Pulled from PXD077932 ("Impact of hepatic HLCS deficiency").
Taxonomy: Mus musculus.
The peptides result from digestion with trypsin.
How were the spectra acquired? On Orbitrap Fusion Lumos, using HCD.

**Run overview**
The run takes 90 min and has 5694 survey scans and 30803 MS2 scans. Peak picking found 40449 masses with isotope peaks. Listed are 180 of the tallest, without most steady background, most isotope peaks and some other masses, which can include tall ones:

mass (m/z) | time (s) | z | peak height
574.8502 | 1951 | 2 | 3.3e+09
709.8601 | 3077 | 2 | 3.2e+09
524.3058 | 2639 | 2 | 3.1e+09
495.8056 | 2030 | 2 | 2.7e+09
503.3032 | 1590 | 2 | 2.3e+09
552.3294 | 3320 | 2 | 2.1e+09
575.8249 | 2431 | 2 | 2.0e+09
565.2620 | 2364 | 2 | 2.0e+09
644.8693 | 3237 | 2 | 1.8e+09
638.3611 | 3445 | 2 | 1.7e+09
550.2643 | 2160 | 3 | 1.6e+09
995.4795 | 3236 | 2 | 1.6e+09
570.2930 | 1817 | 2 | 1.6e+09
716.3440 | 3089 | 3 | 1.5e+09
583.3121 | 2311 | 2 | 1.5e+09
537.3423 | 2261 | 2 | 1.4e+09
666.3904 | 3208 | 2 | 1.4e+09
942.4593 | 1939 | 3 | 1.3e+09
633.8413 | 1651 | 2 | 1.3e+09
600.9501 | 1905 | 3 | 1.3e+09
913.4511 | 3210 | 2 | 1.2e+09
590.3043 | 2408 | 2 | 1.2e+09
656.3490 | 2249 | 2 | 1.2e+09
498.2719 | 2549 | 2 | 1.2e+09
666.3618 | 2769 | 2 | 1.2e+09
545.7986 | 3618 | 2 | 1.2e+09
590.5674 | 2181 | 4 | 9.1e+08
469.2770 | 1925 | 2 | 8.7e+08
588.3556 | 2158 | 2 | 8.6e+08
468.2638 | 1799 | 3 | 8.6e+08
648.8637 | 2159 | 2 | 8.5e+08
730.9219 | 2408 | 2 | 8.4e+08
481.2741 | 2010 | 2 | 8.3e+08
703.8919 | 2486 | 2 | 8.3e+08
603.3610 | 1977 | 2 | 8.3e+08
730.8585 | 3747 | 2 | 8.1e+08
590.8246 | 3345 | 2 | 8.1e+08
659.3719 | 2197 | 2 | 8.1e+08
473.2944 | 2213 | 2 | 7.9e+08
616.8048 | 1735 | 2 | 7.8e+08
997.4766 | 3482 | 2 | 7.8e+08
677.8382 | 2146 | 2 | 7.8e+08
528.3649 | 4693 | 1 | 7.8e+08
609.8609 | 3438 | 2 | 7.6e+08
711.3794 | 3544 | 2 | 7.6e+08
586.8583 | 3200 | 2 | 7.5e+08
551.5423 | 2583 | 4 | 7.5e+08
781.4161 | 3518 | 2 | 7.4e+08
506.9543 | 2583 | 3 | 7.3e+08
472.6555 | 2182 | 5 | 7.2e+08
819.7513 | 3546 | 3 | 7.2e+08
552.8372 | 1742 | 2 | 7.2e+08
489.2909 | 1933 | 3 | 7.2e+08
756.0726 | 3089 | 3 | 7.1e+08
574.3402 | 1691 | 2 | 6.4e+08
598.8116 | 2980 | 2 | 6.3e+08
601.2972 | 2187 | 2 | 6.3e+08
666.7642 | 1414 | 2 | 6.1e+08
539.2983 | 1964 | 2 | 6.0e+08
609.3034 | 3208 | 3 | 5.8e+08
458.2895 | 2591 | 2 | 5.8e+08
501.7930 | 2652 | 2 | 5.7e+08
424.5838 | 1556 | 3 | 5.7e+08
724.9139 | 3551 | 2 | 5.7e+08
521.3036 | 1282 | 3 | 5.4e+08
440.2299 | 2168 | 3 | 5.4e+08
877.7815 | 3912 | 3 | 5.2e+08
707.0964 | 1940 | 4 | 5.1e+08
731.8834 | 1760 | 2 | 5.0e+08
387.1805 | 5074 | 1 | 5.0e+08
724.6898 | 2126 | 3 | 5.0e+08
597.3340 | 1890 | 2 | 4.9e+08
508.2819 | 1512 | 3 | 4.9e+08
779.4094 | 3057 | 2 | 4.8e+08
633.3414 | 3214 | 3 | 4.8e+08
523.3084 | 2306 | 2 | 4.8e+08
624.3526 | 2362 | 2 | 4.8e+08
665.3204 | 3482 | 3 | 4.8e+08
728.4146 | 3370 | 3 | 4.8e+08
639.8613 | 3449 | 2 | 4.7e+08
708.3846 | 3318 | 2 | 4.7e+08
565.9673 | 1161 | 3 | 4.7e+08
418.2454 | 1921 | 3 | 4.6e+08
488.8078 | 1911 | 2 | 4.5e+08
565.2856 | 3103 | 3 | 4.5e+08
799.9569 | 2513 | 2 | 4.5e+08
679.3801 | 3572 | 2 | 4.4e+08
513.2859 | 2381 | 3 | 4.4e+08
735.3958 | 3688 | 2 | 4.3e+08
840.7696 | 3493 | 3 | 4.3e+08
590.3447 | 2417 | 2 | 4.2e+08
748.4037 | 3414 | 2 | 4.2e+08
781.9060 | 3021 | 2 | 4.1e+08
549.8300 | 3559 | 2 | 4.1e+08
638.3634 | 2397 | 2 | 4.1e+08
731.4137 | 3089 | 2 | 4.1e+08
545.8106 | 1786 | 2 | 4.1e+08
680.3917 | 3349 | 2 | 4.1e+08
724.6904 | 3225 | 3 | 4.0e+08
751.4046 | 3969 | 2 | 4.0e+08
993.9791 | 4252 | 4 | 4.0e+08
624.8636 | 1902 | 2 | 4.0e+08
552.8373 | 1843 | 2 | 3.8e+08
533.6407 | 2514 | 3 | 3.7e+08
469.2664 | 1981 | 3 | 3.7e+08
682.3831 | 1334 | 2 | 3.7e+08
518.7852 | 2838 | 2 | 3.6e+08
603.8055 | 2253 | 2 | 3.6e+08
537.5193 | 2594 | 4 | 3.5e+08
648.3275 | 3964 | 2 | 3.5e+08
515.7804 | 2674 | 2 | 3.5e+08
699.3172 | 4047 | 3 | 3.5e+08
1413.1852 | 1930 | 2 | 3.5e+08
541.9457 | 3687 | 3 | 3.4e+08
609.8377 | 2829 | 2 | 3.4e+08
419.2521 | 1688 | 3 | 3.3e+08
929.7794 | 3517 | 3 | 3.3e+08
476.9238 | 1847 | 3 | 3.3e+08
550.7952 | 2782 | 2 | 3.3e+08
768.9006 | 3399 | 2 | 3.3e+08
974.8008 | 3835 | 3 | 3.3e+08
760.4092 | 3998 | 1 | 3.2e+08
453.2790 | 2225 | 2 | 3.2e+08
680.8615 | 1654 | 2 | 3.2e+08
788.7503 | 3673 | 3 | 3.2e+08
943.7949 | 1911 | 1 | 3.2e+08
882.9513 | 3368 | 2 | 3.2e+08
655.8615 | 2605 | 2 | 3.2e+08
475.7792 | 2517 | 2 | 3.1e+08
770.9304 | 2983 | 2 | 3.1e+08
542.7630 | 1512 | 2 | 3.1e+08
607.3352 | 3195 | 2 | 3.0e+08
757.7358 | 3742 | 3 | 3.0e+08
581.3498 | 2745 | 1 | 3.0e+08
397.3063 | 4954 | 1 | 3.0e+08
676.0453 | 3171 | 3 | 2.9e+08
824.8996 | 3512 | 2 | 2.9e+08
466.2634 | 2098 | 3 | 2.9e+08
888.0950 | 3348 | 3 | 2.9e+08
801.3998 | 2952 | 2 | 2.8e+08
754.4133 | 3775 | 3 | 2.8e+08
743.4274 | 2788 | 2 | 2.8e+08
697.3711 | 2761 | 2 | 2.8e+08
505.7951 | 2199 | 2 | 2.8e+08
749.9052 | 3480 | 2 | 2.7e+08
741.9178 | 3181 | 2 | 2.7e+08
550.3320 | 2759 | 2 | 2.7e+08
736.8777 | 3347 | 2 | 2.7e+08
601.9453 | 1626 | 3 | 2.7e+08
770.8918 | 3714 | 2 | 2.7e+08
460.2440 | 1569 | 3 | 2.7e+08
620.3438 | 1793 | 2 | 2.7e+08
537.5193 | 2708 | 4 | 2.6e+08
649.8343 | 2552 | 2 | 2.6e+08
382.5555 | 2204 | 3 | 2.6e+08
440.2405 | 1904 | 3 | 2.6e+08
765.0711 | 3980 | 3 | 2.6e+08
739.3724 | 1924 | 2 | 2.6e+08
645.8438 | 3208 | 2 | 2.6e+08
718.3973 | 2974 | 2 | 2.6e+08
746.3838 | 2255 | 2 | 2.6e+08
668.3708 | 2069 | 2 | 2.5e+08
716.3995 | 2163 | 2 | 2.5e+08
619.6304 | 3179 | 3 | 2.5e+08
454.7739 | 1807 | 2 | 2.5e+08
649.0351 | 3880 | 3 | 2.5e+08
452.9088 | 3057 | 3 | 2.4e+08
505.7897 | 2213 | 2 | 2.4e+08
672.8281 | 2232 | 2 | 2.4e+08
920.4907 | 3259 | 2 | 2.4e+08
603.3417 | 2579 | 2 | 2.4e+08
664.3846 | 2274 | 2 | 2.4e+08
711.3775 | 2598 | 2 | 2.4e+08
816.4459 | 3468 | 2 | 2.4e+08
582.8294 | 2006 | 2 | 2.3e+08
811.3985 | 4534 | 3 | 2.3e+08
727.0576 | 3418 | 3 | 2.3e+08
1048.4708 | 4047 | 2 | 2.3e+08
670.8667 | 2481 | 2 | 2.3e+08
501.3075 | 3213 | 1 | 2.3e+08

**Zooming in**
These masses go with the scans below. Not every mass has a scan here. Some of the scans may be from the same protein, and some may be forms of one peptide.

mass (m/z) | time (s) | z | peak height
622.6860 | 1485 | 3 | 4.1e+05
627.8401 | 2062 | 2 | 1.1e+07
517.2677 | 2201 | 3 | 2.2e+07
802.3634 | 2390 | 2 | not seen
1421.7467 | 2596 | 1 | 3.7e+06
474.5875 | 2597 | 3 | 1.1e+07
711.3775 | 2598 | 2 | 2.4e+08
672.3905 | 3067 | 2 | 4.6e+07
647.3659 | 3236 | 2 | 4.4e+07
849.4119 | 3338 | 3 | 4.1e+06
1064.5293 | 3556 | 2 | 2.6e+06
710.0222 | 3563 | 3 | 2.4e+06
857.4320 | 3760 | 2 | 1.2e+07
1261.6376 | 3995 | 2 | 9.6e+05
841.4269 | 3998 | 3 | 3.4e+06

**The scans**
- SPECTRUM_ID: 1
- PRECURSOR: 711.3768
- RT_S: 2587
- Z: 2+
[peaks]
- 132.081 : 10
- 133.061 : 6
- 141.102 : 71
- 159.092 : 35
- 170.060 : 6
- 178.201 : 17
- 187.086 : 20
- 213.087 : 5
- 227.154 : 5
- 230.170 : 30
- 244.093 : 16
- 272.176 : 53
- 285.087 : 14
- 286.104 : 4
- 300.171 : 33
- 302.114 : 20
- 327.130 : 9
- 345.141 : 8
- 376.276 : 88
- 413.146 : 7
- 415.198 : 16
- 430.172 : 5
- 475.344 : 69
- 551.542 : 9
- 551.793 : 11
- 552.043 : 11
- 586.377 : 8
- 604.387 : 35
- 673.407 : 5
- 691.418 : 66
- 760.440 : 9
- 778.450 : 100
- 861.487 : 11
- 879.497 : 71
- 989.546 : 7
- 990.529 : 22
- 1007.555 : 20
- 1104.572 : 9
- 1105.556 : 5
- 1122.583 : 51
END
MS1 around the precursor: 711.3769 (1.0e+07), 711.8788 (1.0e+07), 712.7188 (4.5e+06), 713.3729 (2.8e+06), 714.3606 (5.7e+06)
Call: LWDQTSSEVK(tmt)
Estimated probability: 0.99
Protein: Retinol dehydrogenase 7 (Rdh7, O88451)
What each peak is: y5+ = 778.450, y1+ = 376.276, y6+ = 879.497, y2+ = 475.344, y4+ = 691.418, a2+ = 272.176, y8+ = 1122.583, y3+ = 604.387, W immonium = 159.092, b2+ = 300.171, whole tag = 230.170, y7-NH3+ = 990.529, internal-WD = 302.114, y7+ = 1007.555, internal-DQ = 244.093, b3+ = 415.198, y6-H2O+ = 861.487, y5-H2O+ = 760.440, y8-H2O+ = 1104.572, internal-DQT-H2O = 327.130, y3-H2O+ = 586.377, internal-DQT = 345.141, y7-H2O+ = 989.546, internal-WDQ = 430.172, y8-NH3+ = 1105.556, y4-H2O+ = 673.407

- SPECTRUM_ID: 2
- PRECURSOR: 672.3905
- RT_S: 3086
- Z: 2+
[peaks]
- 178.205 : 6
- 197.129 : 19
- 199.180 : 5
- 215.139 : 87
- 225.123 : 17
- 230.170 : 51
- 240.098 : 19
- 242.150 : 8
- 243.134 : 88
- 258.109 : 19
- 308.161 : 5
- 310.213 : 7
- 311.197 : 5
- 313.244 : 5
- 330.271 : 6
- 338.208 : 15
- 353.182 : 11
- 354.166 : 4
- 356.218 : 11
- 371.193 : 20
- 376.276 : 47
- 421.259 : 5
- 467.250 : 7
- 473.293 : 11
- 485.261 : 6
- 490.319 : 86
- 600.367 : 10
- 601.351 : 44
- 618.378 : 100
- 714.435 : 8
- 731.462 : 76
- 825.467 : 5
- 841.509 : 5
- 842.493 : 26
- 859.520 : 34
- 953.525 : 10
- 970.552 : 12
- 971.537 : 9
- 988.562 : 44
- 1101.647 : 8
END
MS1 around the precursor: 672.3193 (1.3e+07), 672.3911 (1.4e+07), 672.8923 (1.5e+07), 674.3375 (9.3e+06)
Call: ELIEQLQNK(tmt)
Estimated probability: 0.98
Protein: Stress-induced-phosphoprotein 1 (Stip1, Q60864) (or a close relative)
What each peak is: y3+ = 618.378, b2+ = 243.134, a2+ = 215.139, y2+ = 490.319, y4+ = 731.462, whole tag = 230.170, y1+ = 376.276, y3-NH3+ = 601.351, y6+ = 988.562, y5+ = 859.520, y5-NH3+ = 842.493, internal-IEQ = 371.193, internal-EQ = 258.109, internal-EQ-H2O = 240.098, b2-H2O+ = 225.123, b3-H2O+ = 338.208, y6-H2O+ = 970.552, b3+ = 356.218, y2-NH3+ = 473.293, internal-IEQ-H2O = 353.182, y3-H2O+ = 600.367, y6-NH3+ = 971.537, y4-NH3+ = 714.435, y7+ = 1101.647, internal-QL = 242.150, b4-H2O+ = 467.250, b4+ = 485.261

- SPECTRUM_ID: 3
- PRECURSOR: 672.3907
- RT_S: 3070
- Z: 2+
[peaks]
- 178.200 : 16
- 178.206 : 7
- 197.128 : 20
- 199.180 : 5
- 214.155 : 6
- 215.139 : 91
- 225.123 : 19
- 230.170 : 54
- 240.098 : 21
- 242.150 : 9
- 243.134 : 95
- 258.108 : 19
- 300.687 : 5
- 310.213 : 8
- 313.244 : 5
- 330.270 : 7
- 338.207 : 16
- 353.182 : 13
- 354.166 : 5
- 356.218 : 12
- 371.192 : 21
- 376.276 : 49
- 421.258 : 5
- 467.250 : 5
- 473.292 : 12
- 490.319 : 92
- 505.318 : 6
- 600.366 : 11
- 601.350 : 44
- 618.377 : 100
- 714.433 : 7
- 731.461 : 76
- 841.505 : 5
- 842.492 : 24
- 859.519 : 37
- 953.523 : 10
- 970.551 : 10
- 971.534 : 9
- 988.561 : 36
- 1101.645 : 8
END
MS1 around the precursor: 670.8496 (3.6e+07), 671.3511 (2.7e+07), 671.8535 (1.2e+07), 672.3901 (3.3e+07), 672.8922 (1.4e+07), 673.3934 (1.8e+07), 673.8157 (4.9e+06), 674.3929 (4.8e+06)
Same precursor as scan 2 and at about the same time. The peaks in common include that scan's b3+, y1+, y2+, y3+, y4+, y5+, y6+ and y7+.
Call: ELIEQLQNK(tmt)
Estimated probability: 0.98
Protein: Stress-induced-phosphoprotein 1 (Stip1, Q60864) (or a close relative)
What each peak is: y3+ = 618.377, b2+ = 243.134, y2+ = 490.319, a2+ = 215.139, y4+ = 731.461, whole tag = 230.170, y1+ = 376.276, y3-NH3+ = 601.350, y5+ = 859.519, y6+ = 988.561, y5-NH3+ = 842.492, internal-EQ-H2O = 240.098, internal-IEQ = 371.192, internal-EQ = 258.108, b2-H2O+ = 225.123, b3-H2O+ = 338.207, internal-IEQ-H2O = 353.182, b3+ = 356.218, y2-NH3+ = 473.292, y3-H2O+ = 600.366, y6-H2O+ = 970.551, y6-NH3+ = 971.534, internal-QL = 242.150, y7+ = 1101.645, y4-NH3+ = 714.433, internal-QL-CO = 214.155, b4-H2O+ = 467.250

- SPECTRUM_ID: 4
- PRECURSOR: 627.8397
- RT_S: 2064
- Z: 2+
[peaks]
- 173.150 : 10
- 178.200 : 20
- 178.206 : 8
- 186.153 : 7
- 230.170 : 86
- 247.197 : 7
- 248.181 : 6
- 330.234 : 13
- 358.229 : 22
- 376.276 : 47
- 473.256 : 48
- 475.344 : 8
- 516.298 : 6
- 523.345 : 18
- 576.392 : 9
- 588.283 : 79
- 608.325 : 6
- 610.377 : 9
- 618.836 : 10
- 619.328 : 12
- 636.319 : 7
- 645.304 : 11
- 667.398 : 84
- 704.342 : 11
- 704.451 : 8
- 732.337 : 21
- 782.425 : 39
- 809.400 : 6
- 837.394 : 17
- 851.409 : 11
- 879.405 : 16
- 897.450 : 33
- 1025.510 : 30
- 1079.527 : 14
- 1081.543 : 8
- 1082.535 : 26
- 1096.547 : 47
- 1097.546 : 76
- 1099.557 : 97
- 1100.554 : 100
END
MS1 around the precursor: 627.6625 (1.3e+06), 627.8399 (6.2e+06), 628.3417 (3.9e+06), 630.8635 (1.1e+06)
Call: (tmt)-QDDGSFK(tmt)
Estimated probability: 0.99
Protein: Protein-glutamine gamma-glutamyltransferase K (Tgm1, Q9JLF6)
What each peak is: whole tag = 230.170, y4+ = 667.398, b3+ = 588.283, b2+ = 473.256, y1+ = 376.276, y5+ = 782.425, y6+ = 897.450, b1+ = 358.229, b5+ = 732.337, y2+ = 523.345, b6+ = 879.405, a1+ = 330.234, parent-NH3++ = 619.328, b4+ = 645.304, a5+ = 704.342, a6+ = 851.409, parent-H2O++ = 618.836, y3+ = 610.377

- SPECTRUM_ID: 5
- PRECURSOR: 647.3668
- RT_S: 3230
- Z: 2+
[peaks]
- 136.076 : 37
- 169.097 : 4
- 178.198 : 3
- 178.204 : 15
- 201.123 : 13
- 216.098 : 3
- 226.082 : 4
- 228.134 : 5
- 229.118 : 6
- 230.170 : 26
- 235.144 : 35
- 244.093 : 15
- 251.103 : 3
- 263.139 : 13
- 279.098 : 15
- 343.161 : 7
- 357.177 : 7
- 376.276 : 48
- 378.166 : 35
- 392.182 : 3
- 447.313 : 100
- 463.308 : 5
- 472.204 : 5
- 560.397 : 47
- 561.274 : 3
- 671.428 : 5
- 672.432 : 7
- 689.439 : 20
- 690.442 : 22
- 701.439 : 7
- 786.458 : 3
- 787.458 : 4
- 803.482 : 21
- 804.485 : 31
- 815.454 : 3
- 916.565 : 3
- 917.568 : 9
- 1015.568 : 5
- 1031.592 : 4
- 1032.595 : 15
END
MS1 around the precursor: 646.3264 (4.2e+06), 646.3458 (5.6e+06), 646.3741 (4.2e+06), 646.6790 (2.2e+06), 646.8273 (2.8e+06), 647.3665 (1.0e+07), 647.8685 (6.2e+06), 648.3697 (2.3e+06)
Call: VYDLNEIAK(tmt)
Estimated probability: 0.99
Protein: Ester hydrolase C11orf54 homolog (Q91V76)
What each peak is: y2+ = 447.313, y1+ = 376.276, y3+ = 560.397, Y immonium = 136.076, a2+ = 235.144, b3+ = 378.166, whole tag = 230.170, y5+ = 803.482, y4+ = 689.439, internal-NE = 244.093, internal-YD = 279.098, internal-DL-CO = 201.123, b2+ = 263.139, internal-DLN = 343.161, internal-LNE = 357.177, internal-DL = 229.118, internal-LN = 228.134, y4-H2O+ = 671.428, internal-DLNE = 472.204, internal-NE-H2O = 226.082, y7+ = 1031.592, y6+ = 916.565, y5-NH3+ = 786.458, internal-NE-CO = 216.098, internal-YDL = 392.182, internal-YD-CO = 251.103

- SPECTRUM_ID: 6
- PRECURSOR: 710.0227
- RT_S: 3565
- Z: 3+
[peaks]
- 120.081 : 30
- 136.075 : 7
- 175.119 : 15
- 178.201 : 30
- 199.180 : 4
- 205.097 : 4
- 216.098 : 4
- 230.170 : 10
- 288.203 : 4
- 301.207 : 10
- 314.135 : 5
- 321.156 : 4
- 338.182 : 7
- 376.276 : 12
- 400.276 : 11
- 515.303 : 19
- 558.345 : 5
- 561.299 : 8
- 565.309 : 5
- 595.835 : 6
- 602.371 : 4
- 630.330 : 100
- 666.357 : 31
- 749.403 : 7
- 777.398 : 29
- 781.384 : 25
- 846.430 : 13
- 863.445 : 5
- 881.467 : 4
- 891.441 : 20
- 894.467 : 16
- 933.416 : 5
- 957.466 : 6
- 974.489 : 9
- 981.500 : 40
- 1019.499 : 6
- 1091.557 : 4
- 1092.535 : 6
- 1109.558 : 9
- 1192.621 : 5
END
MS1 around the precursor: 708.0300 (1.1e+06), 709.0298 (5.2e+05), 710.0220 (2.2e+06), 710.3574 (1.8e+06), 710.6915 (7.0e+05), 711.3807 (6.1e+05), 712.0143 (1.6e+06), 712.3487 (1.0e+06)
Call: (tmt)-AVDDFNQQSLDTNLYR
Estimated probability: 0.99
Protein: Cathelicidin antimicrobial peptide (Camp, P51437)
What each peak is: b4+ = 630.330, y8+ = 981.500, y5+ = 666.357, F immonium = 120.081, b5+ = 777.398, y6+ = 781.384, b6+ = 891.441, b3+ = 515.303, y7+ = 894.467, y1+ = 175.119, b2+ = 400.276, whole tag = 230.170, b1+ = 301.207, y9+ = 1109.558, a5+ = 749.403, y2+ = 338.182, Y immonium = 136.075, b7+ = 1019.499, y9-NH3+ = 1092.535, a6+ = 863.445, y4+ = 565.309, y9-H2O+ = 1091.557, internal-QS = 216.098, y2-NH3+ = 321.156

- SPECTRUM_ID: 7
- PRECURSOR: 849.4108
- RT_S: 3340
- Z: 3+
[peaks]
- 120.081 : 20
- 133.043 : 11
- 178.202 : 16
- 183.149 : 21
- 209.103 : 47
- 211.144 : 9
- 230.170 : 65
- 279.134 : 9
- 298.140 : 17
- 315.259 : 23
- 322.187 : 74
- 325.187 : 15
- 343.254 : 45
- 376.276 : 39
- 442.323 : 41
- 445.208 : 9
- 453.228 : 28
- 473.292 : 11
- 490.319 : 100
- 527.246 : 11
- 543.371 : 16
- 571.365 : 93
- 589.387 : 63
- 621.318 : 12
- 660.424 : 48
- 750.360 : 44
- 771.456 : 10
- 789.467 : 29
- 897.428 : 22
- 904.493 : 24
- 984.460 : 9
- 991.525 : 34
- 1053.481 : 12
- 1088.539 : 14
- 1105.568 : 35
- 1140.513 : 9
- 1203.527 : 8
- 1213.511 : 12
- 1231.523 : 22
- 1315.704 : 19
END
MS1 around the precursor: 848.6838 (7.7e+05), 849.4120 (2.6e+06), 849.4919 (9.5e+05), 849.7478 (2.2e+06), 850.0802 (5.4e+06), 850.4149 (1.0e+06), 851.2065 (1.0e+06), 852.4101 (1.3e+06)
Call: AHIMPAEFSSC(cam)PLNSDEAVNK(tmt)
Estimated probability: 0.99
Protein: Ester hydrolase C11orf54 homolog (Q91V76)
What each peak is: y2+ = 490.319, b3+ = 322.187, whole tag = 230.170, y3+ = 589.387, y4+ = 660.424, b2+ = 209.103, b7+ = 750.360, y1+ = 376.276, y8+ = 1105.568, y7+ = 991.525, y5+ = 789.467, b4+ = 453.228, y6+ = 904.493, b11+ = 1231.523, b8+ = 897.428, internal-PL-CO = 183.149, F immonium = 120.081, y10+ = 1315.704, internal-PAE = 298.140, internal-PLN = 325.187, y8-NH3+ = 1088.539, b11-H2O+ = 1213.511, b6+ = 621.318, b10-H2O+ = 1053.481, y2-NH3+ = 473.292, C(cam) immonium = 133.043, b10-H2O++ = 527.246, y5-H2O+ = 771.456, internal-PL = 211.144, internal-PAEF = 445.208, b9+ = 984.460, a11+ = 1203.527

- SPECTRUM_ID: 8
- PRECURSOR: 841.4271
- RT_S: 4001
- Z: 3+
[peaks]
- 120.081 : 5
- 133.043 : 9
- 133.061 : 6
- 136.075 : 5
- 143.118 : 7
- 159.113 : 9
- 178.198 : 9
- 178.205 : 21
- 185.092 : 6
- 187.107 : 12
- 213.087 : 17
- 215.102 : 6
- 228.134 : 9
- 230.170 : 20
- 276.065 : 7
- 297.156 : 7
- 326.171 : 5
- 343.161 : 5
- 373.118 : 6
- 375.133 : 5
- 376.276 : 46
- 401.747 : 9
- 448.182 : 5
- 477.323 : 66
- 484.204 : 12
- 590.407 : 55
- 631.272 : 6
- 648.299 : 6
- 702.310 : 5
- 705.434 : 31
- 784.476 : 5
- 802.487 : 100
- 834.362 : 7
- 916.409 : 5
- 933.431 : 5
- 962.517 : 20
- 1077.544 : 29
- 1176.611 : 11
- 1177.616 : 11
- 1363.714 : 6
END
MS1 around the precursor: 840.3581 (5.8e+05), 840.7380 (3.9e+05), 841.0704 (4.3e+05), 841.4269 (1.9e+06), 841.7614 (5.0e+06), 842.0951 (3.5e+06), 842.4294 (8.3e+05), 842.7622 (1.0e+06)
Call: GLTDNFADVQVSVVDC(cam)PDLTK(tmt)
Estimated probability: 0.99
Protein: Ester hydrolase C11orf54 homolog (Q91V76)
What each peak is: y5+ = 802.487, y2+ = 477.323, y3+ = 590.407, y1+ = 376.276, y4+ = 705.434, y7+ = 1077.544, y6+ = 962.517, whole tag = 230.170, internal-PD = 213.087, internal-VS = 187.107, b5-NH3+ = 484.204, y8+ M+1 = 1177.616, y8+ = 1176.611, internal-VQ = 228.134, C(cam) immonium = 133.043, y5++ = 401.747, internal-VS-CO = 159.113, internal-DC(cam) = 276.065, b8+ = 834.362, a2+ = 143.118, b6-NH3+ = 631.272, internal-PD-CO = 185.092, b6+ = 648.299, internal-DV = 215.102, internal-DC(cam)P = 373.118, b7-NH3+ = 702.310, y5-H2O+ = 784.476, internal-DVQ = 343.161, b9+ = 933.431, internal-VDC(cam) = 375.133, internal-PDL = 326.171, internal-DNFA = 448.182, F immonium = 120.081, b9-NH3+ = 916.409

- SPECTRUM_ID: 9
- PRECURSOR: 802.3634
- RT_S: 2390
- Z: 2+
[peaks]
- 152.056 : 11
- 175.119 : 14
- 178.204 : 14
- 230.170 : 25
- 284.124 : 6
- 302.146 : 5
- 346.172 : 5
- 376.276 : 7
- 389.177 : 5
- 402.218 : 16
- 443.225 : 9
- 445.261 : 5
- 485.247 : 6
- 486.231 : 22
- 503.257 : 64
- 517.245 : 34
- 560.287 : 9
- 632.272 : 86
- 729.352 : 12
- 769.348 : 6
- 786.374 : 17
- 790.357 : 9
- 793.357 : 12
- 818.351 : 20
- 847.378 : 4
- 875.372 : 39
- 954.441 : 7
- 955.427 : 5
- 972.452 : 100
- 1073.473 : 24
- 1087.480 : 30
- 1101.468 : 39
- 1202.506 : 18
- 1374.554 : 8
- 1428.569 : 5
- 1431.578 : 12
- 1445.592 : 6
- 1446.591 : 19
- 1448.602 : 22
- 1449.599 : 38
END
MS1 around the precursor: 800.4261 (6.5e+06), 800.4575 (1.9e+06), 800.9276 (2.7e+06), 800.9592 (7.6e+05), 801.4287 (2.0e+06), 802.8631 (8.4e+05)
Call: (tmt)-GDDDWGPEPSGSR
Estimated probability: 0.99
Protein: Protein-glutamine gamma-glutamyltransferase K (Tgm1, Q9JLF6)
What each peak is: y9+ = 972.452, b4+ = 632.272, y5+ = 503.257, b8+ = 1101.468, b6+ = 875.372, b3+ = 517.245, y10+ = 1087.480, whole tag = 230.170, a8+ = 1073.473, y5-NH3+ = 486.231, b5+ = 818.351, y11+ = 1202.506, y8+ = 786.374, b2+ = 402.218, y1+ = 175.119, y7+ = 729.352, parent-H2O++ = 793.357, a5+ = 790.357, y9-H2O+ = 954.441, y8-NH3+ = 769.348, y5-H2O+ = 485.247, internal-GPE = 284.124, y3-NH3+ = 302.146, y4-NH3+ = 389.177, y9-NH3+ = 955.427, a6+ = 847.378

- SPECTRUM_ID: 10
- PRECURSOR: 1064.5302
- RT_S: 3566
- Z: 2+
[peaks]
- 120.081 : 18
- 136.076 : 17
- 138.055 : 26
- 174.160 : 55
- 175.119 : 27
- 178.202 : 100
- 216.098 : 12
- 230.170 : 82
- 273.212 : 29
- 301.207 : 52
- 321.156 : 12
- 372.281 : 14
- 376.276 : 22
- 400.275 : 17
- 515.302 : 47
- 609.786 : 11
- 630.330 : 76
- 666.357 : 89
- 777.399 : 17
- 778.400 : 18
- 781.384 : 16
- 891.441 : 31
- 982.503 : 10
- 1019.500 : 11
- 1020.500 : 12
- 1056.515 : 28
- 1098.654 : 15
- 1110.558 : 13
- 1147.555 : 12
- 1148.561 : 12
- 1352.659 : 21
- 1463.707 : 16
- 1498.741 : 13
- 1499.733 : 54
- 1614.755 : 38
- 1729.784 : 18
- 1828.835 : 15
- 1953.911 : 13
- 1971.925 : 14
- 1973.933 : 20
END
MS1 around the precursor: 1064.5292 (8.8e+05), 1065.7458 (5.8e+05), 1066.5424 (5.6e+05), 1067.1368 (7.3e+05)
Same neutral mass as scan 6, at another charge and at about the same time. Recurring here: that scan's b3+, b4+, b5+, b6+, b7+, y1+, y5+ and y6+.
Call: (tmt)-AVDDFNQQSLDTNLYR
Estimated probability: 0.99
Protein: Cathelicidin antimicrobial peptide (Camp, P51437)
What each peak is: y5+ = 666.357, whole tag = 230.170, b4+ = 630.330, b1+ = 301.207, b3+ = 515.302, b6+ = 891.441, a1+ = 273.212, y1+ = 175.119, F immonium = 120.081, b5+ M+1 = 778.400, b5+ = 777.399, Y immonium = 136.076, b2+ = 400.275, y6+ = 781.384, a2+ = 372.281, y12+ = 1498.741, b8+ M+1 = 1148.561, b7+ M+1 = 1020.500, y2-NH3+ = 321.156, internal-QS = 216.098, b8+ = 1147.555, b7+ = 1019.500

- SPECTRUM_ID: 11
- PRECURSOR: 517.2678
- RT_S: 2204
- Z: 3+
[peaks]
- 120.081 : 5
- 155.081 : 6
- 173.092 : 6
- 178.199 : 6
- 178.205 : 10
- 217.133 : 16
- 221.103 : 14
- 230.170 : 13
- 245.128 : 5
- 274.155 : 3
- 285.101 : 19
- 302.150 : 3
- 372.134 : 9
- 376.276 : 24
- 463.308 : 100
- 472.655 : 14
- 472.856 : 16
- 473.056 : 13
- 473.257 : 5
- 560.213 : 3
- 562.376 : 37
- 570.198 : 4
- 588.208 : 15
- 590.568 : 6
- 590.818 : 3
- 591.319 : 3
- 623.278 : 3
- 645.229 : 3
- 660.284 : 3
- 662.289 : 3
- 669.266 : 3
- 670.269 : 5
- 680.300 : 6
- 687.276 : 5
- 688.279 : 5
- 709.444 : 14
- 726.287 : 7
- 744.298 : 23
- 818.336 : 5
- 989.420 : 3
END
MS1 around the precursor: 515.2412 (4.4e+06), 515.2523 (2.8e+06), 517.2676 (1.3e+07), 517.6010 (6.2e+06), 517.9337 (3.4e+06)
Call: M(ox)HSSEVGPFVSK(tmt)
Estimated probability: 0.95
Protein: Methylglutaconyl-CoA hydratase, mitochondrial (Auh, Q9JLZ3)
What each peak is: y2+ = 463.308, y3+ = 562.376, y1+ = 376.276, b7+ = 744.298, b2+ = 285.101, internal-PF-CO = 217.133, b5+ = 588.208, y4+ = 709.444, b2-CH4SO+ = 221.103, whole tag = 230.170, b3+ = 372.134, b7-H2O+ = 726.287, internal-GP = 155.081, b7-CH4SO+ = 680.300, internal-PF = 245.128, b6+ = 687.276, F immonium = 120.081, b5-H2O+ = 570.198, b6-H2O+ = 669.266, a5+ = 560.213, internal-GPF = 302.150, b6-CH4SO+ = 623.278

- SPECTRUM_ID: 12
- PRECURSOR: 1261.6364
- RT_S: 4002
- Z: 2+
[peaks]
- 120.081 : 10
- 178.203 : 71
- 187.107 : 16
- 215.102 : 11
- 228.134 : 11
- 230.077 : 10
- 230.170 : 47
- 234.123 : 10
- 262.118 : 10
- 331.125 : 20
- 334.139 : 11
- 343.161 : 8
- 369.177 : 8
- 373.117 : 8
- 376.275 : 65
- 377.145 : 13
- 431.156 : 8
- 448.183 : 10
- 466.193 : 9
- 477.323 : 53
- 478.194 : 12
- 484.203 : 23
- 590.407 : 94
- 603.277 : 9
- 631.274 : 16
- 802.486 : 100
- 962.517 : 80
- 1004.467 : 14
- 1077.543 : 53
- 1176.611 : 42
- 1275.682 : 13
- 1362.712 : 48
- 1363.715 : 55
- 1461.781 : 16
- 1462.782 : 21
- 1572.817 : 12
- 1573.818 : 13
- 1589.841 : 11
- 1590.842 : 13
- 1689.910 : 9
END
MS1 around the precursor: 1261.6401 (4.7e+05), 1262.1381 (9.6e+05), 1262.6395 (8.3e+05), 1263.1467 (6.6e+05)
The same neutral mass as scan 8, at another charge and at about the same time. Recurring here: that scan's y1+, y2+, y3+, y5+, y6+, y7+ and y8+.
Call: GLTDNFADVQVSVVDC(cam)PDLTK(tmt)
Estimated probability: 0.99
Protein: Ester hydrolase C11orf54 homolog (Q91V76)
What each peak is: y5+ = 802.486, y3+ = 590.407, y6+ = 962.517, y1+ = 376.275, y10+ M+1 = 1363.715, y7+ = 1077.543, y2+ = 477.323, y10+ = 1362.712, whole tag = 230.170, y8+ = 1176.611, b5-NH3+ = 484.203, y11+ M+1 = 1462.782, internal-TDN = 331.125, b6-NH3+ = 631.274, internal-VS = 187.107, y11+ = 1461.781, y12+ M+1 = 1590.842, y9+ = 1275.682, y12-NH3+ M+1 = 1573.818, internal-DNF = 377.145, internal-TDNF = 478.194, y12-NH3+ = 1572.817, internal-DV = 215.102, internal-FAD = 334.139, y12+ = 1589.841, internal-VQ = 228.134, internal-NF = 262.118, internal-DN = 230.077, internal-DNFA = 448.183, F immonium = 120.081, internal-NF-CO = 234.123, b4-H2O+ = 369.177, internal-DC(cam)P = 373.117, internal-DVQ = 343.161

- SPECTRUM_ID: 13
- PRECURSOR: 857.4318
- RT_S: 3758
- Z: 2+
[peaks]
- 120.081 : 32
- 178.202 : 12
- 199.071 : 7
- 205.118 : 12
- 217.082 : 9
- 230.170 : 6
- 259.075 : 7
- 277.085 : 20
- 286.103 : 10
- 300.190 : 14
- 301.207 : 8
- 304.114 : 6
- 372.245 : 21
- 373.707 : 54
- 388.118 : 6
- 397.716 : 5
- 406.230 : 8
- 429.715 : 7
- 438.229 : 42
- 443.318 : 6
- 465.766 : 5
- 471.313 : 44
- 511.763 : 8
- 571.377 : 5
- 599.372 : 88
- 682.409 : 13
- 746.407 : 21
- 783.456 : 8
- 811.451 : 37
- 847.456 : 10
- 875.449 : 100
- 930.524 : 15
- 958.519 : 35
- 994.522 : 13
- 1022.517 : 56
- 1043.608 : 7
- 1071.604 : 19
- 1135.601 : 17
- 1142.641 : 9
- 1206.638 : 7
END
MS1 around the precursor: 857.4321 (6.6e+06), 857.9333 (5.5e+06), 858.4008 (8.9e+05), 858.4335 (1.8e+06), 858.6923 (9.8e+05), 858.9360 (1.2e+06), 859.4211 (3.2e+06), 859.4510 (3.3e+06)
Call: (tmt)-AAVQM(ox)EFLASSESV
Estimated probability: 0.99
Protein: Solute carrier family 2, facilitated glucose transporter member 2 (Slc2a2, P14246)
What each peak is: b6+ = 875.449, b4+ = 599.372, b7+ = 1022.517, b3+ = 471.313, b6-CH4SO+ = 811.451, b7-CH4SO+ = 958.519, F immonium = 120.081, b2+ = 372.245, b5+ = 746.407, internal-M(ox)E = 277.085, b8-CH4SO+ = 1071.604, b8+ = 1135.601, a7+ = 994.522, b5-CH4SO+ = 682.409, y2+ = 205.118, a6+ = 847.456, internal-SSE-H2O = 286.103, b9-CH4SO+ = 1142.641, internal-SE = 217.082, b1+ = 301.207, internal-M(ox)E-H2O = 259.075, internal-SE-H2O = 199.071, b9+ = 1206.638, a3+ = 443.318, internal-SSE = 304.114, whole tag = 230.170, a4+ = 571.377

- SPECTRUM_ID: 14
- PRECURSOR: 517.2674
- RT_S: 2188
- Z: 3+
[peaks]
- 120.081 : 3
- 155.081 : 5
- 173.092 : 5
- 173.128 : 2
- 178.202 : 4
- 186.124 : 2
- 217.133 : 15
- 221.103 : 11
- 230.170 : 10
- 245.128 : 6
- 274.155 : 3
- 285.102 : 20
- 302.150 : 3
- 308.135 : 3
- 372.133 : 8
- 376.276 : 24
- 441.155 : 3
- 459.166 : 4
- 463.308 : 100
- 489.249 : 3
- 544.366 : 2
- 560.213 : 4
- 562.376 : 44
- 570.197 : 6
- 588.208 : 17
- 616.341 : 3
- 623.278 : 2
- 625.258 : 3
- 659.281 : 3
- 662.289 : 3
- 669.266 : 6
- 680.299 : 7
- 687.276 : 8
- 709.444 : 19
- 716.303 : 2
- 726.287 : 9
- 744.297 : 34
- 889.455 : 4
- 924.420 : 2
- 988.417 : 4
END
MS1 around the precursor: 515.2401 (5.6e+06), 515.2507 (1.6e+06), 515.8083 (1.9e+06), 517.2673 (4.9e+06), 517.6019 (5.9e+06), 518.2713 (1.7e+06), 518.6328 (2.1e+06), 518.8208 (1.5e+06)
The same precursor as scan 11 and at about the same time. Shared peaks include scan 11's b3+, b5+, b6+, b7+, y1+, y2+, y3+ and y4+.
Call: M(ox)HSSEVGPFVSK(tmt)
Estimated probability: 0.95
Protein: Methylglutaconyl-CoA hydratase, mitochondrial (Auh, Q9JLZ3)
What each peak is: y2+ = 463.308, y3+ = 562.376, b7+ = 744.297, y1+ = 376.276, b2+ = 285.102, y4+ = 709.444, b5+ = 588.208, internal-PF-CO = 217.133, b2-CH4SO+ = 221.103, whole tag = 230.170, b7-H2O+ = 726.287, b3+ = 372.133, b6+ = 687.276, b7-CH4SO+ = 680.299, b5-H2O+ = 570.197, internal-PF = 245.128, b6-H2O+ = 669.266, internal-GP = 155.081, a5+ = 560.213, b9+ = 988.417, b4+ = 459.166, internal-GPF = 302.150, a6+ = 659.281, F immonium = 120.081, b3-CH4SO+ = 308.135, b4-H2O+ = 441.155, b6-CH4SO+ = 623.278, y3-H2O+ = 544.366, a7+ = 716.303, b9-CH4SO+ = 924.420

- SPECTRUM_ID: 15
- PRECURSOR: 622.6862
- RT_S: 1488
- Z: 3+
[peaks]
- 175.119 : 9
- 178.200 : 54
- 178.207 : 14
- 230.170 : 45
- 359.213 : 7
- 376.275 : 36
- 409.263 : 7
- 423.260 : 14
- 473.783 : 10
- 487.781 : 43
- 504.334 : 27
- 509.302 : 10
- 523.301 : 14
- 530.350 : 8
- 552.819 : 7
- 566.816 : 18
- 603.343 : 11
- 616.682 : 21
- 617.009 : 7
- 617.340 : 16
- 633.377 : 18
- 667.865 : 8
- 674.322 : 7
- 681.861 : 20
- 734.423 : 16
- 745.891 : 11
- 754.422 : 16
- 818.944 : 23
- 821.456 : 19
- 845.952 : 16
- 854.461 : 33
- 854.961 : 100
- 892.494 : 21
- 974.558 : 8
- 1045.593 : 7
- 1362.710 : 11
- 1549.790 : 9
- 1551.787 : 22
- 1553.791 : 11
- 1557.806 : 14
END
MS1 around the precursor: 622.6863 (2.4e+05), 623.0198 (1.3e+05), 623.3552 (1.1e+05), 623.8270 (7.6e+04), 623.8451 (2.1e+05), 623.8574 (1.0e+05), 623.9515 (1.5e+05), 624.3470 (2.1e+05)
Call: (tmt)-EK(tmt)EEASTEQK(tmt)
Estimated probability: 0.99
Protein: Solute carrier family 2, facilitated glucose transporter member 2 (Slc2a2, P14246)
What each peak is: whole tag = 230.170, b4++ = 487.781, y1+ = 376.275, y2+ = 504.334, parent-H2O+++ = 616.682, y6+ = 892.494, b8++ = 681.861, y5+ = 821.456, b6++ = 566.816, y3+ = 633.377, y9++ = 754.422, b7++ = 617.340, y4+ = 734.423, b3++ = 423.260, b5++ = 523.301, b9++ = 745.891, b8+ = 1362.710, b4+ = 974.558, b5+ = 1045.593, parent-NH3+++ = 617.009, b1+ = 359.213

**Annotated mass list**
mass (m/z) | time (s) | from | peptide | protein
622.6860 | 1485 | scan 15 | (tmt)-EK(tmt)EEASTEQK(tmt) | Slc2a2
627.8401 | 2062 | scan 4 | (tmt)-QDDGSFK(tmt) | Tgm1
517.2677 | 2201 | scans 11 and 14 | M(ox)HSSEVGPFVSK(tmt) | Auh
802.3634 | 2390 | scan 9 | (tmt)-GDDDWGPEPSGSR | Tgm1
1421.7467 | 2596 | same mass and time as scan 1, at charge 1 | LWDQTSSEVK(tmt) | Rdh7
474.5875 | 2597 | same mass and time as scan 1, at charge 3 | LWDQTSSEVK(tmt) | Rdh7
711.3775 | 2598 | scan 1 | LWDQTSSEVK(tmt) | Rdh7
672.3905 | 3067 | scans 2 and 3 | ELIEQLQNK(tmt) | Stip1 (or a close relative)
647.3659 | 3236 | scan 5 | VYDLNEIAK(tmt) | Ester hydrolase C11orf54 homolog (Q91V76)
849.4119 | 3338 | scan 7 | AHIMPAEFSSC(cam)PLNSDEAVNK(tmt) | Ester hydrolase C11orf54 homolog (Q91V76)
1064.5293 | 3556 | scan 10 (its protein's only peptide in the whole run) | (tmt)-AVDDFNQQSLDTNLYR | Camp (rests on one peptide)
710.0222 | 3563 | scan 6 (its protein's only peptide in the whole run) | (tmt)-AVDDFNQQSLDTNLYR | Camp (rests on one peptide)
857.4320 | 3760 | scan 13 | (tmt)-AAVQM(ox)EFLASSESV | Slc2a2
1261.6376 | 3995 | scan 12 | GLTDNFADVQVSVVDC(cam)PDLTK(tmt) | Ester hydrolase C11orf54 homolog (Q91V76)
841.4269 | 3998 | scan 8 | GLTDNFADVQVSVVDC(cam)PDLTK(tmt) | Ester hydrolase C11orf54 homolog (Q91V76)

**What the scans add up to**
- Scans 4 and 9: 2 peptides of Protein-glutamine gamma-glutamyltransferase K (Tgm1, Q9JLF6). These scans cover residues 60-72 and 507-513 of its 815 residues.
- Scans 5, 7, 8 and 12: 3 peptides of Ester hydrolase C11orf54 homolog (Q91V76). These scans cover residues 23-43, 77-85 and 216-236 of its 315 residues.
- Scans 13 and 15: 2 peptides of Solute carrier family 2, facilitated glucose transporter member 2 (Slc2a2, P14246). These scans cover residues 278-287 and 510-523 of its 523 residues.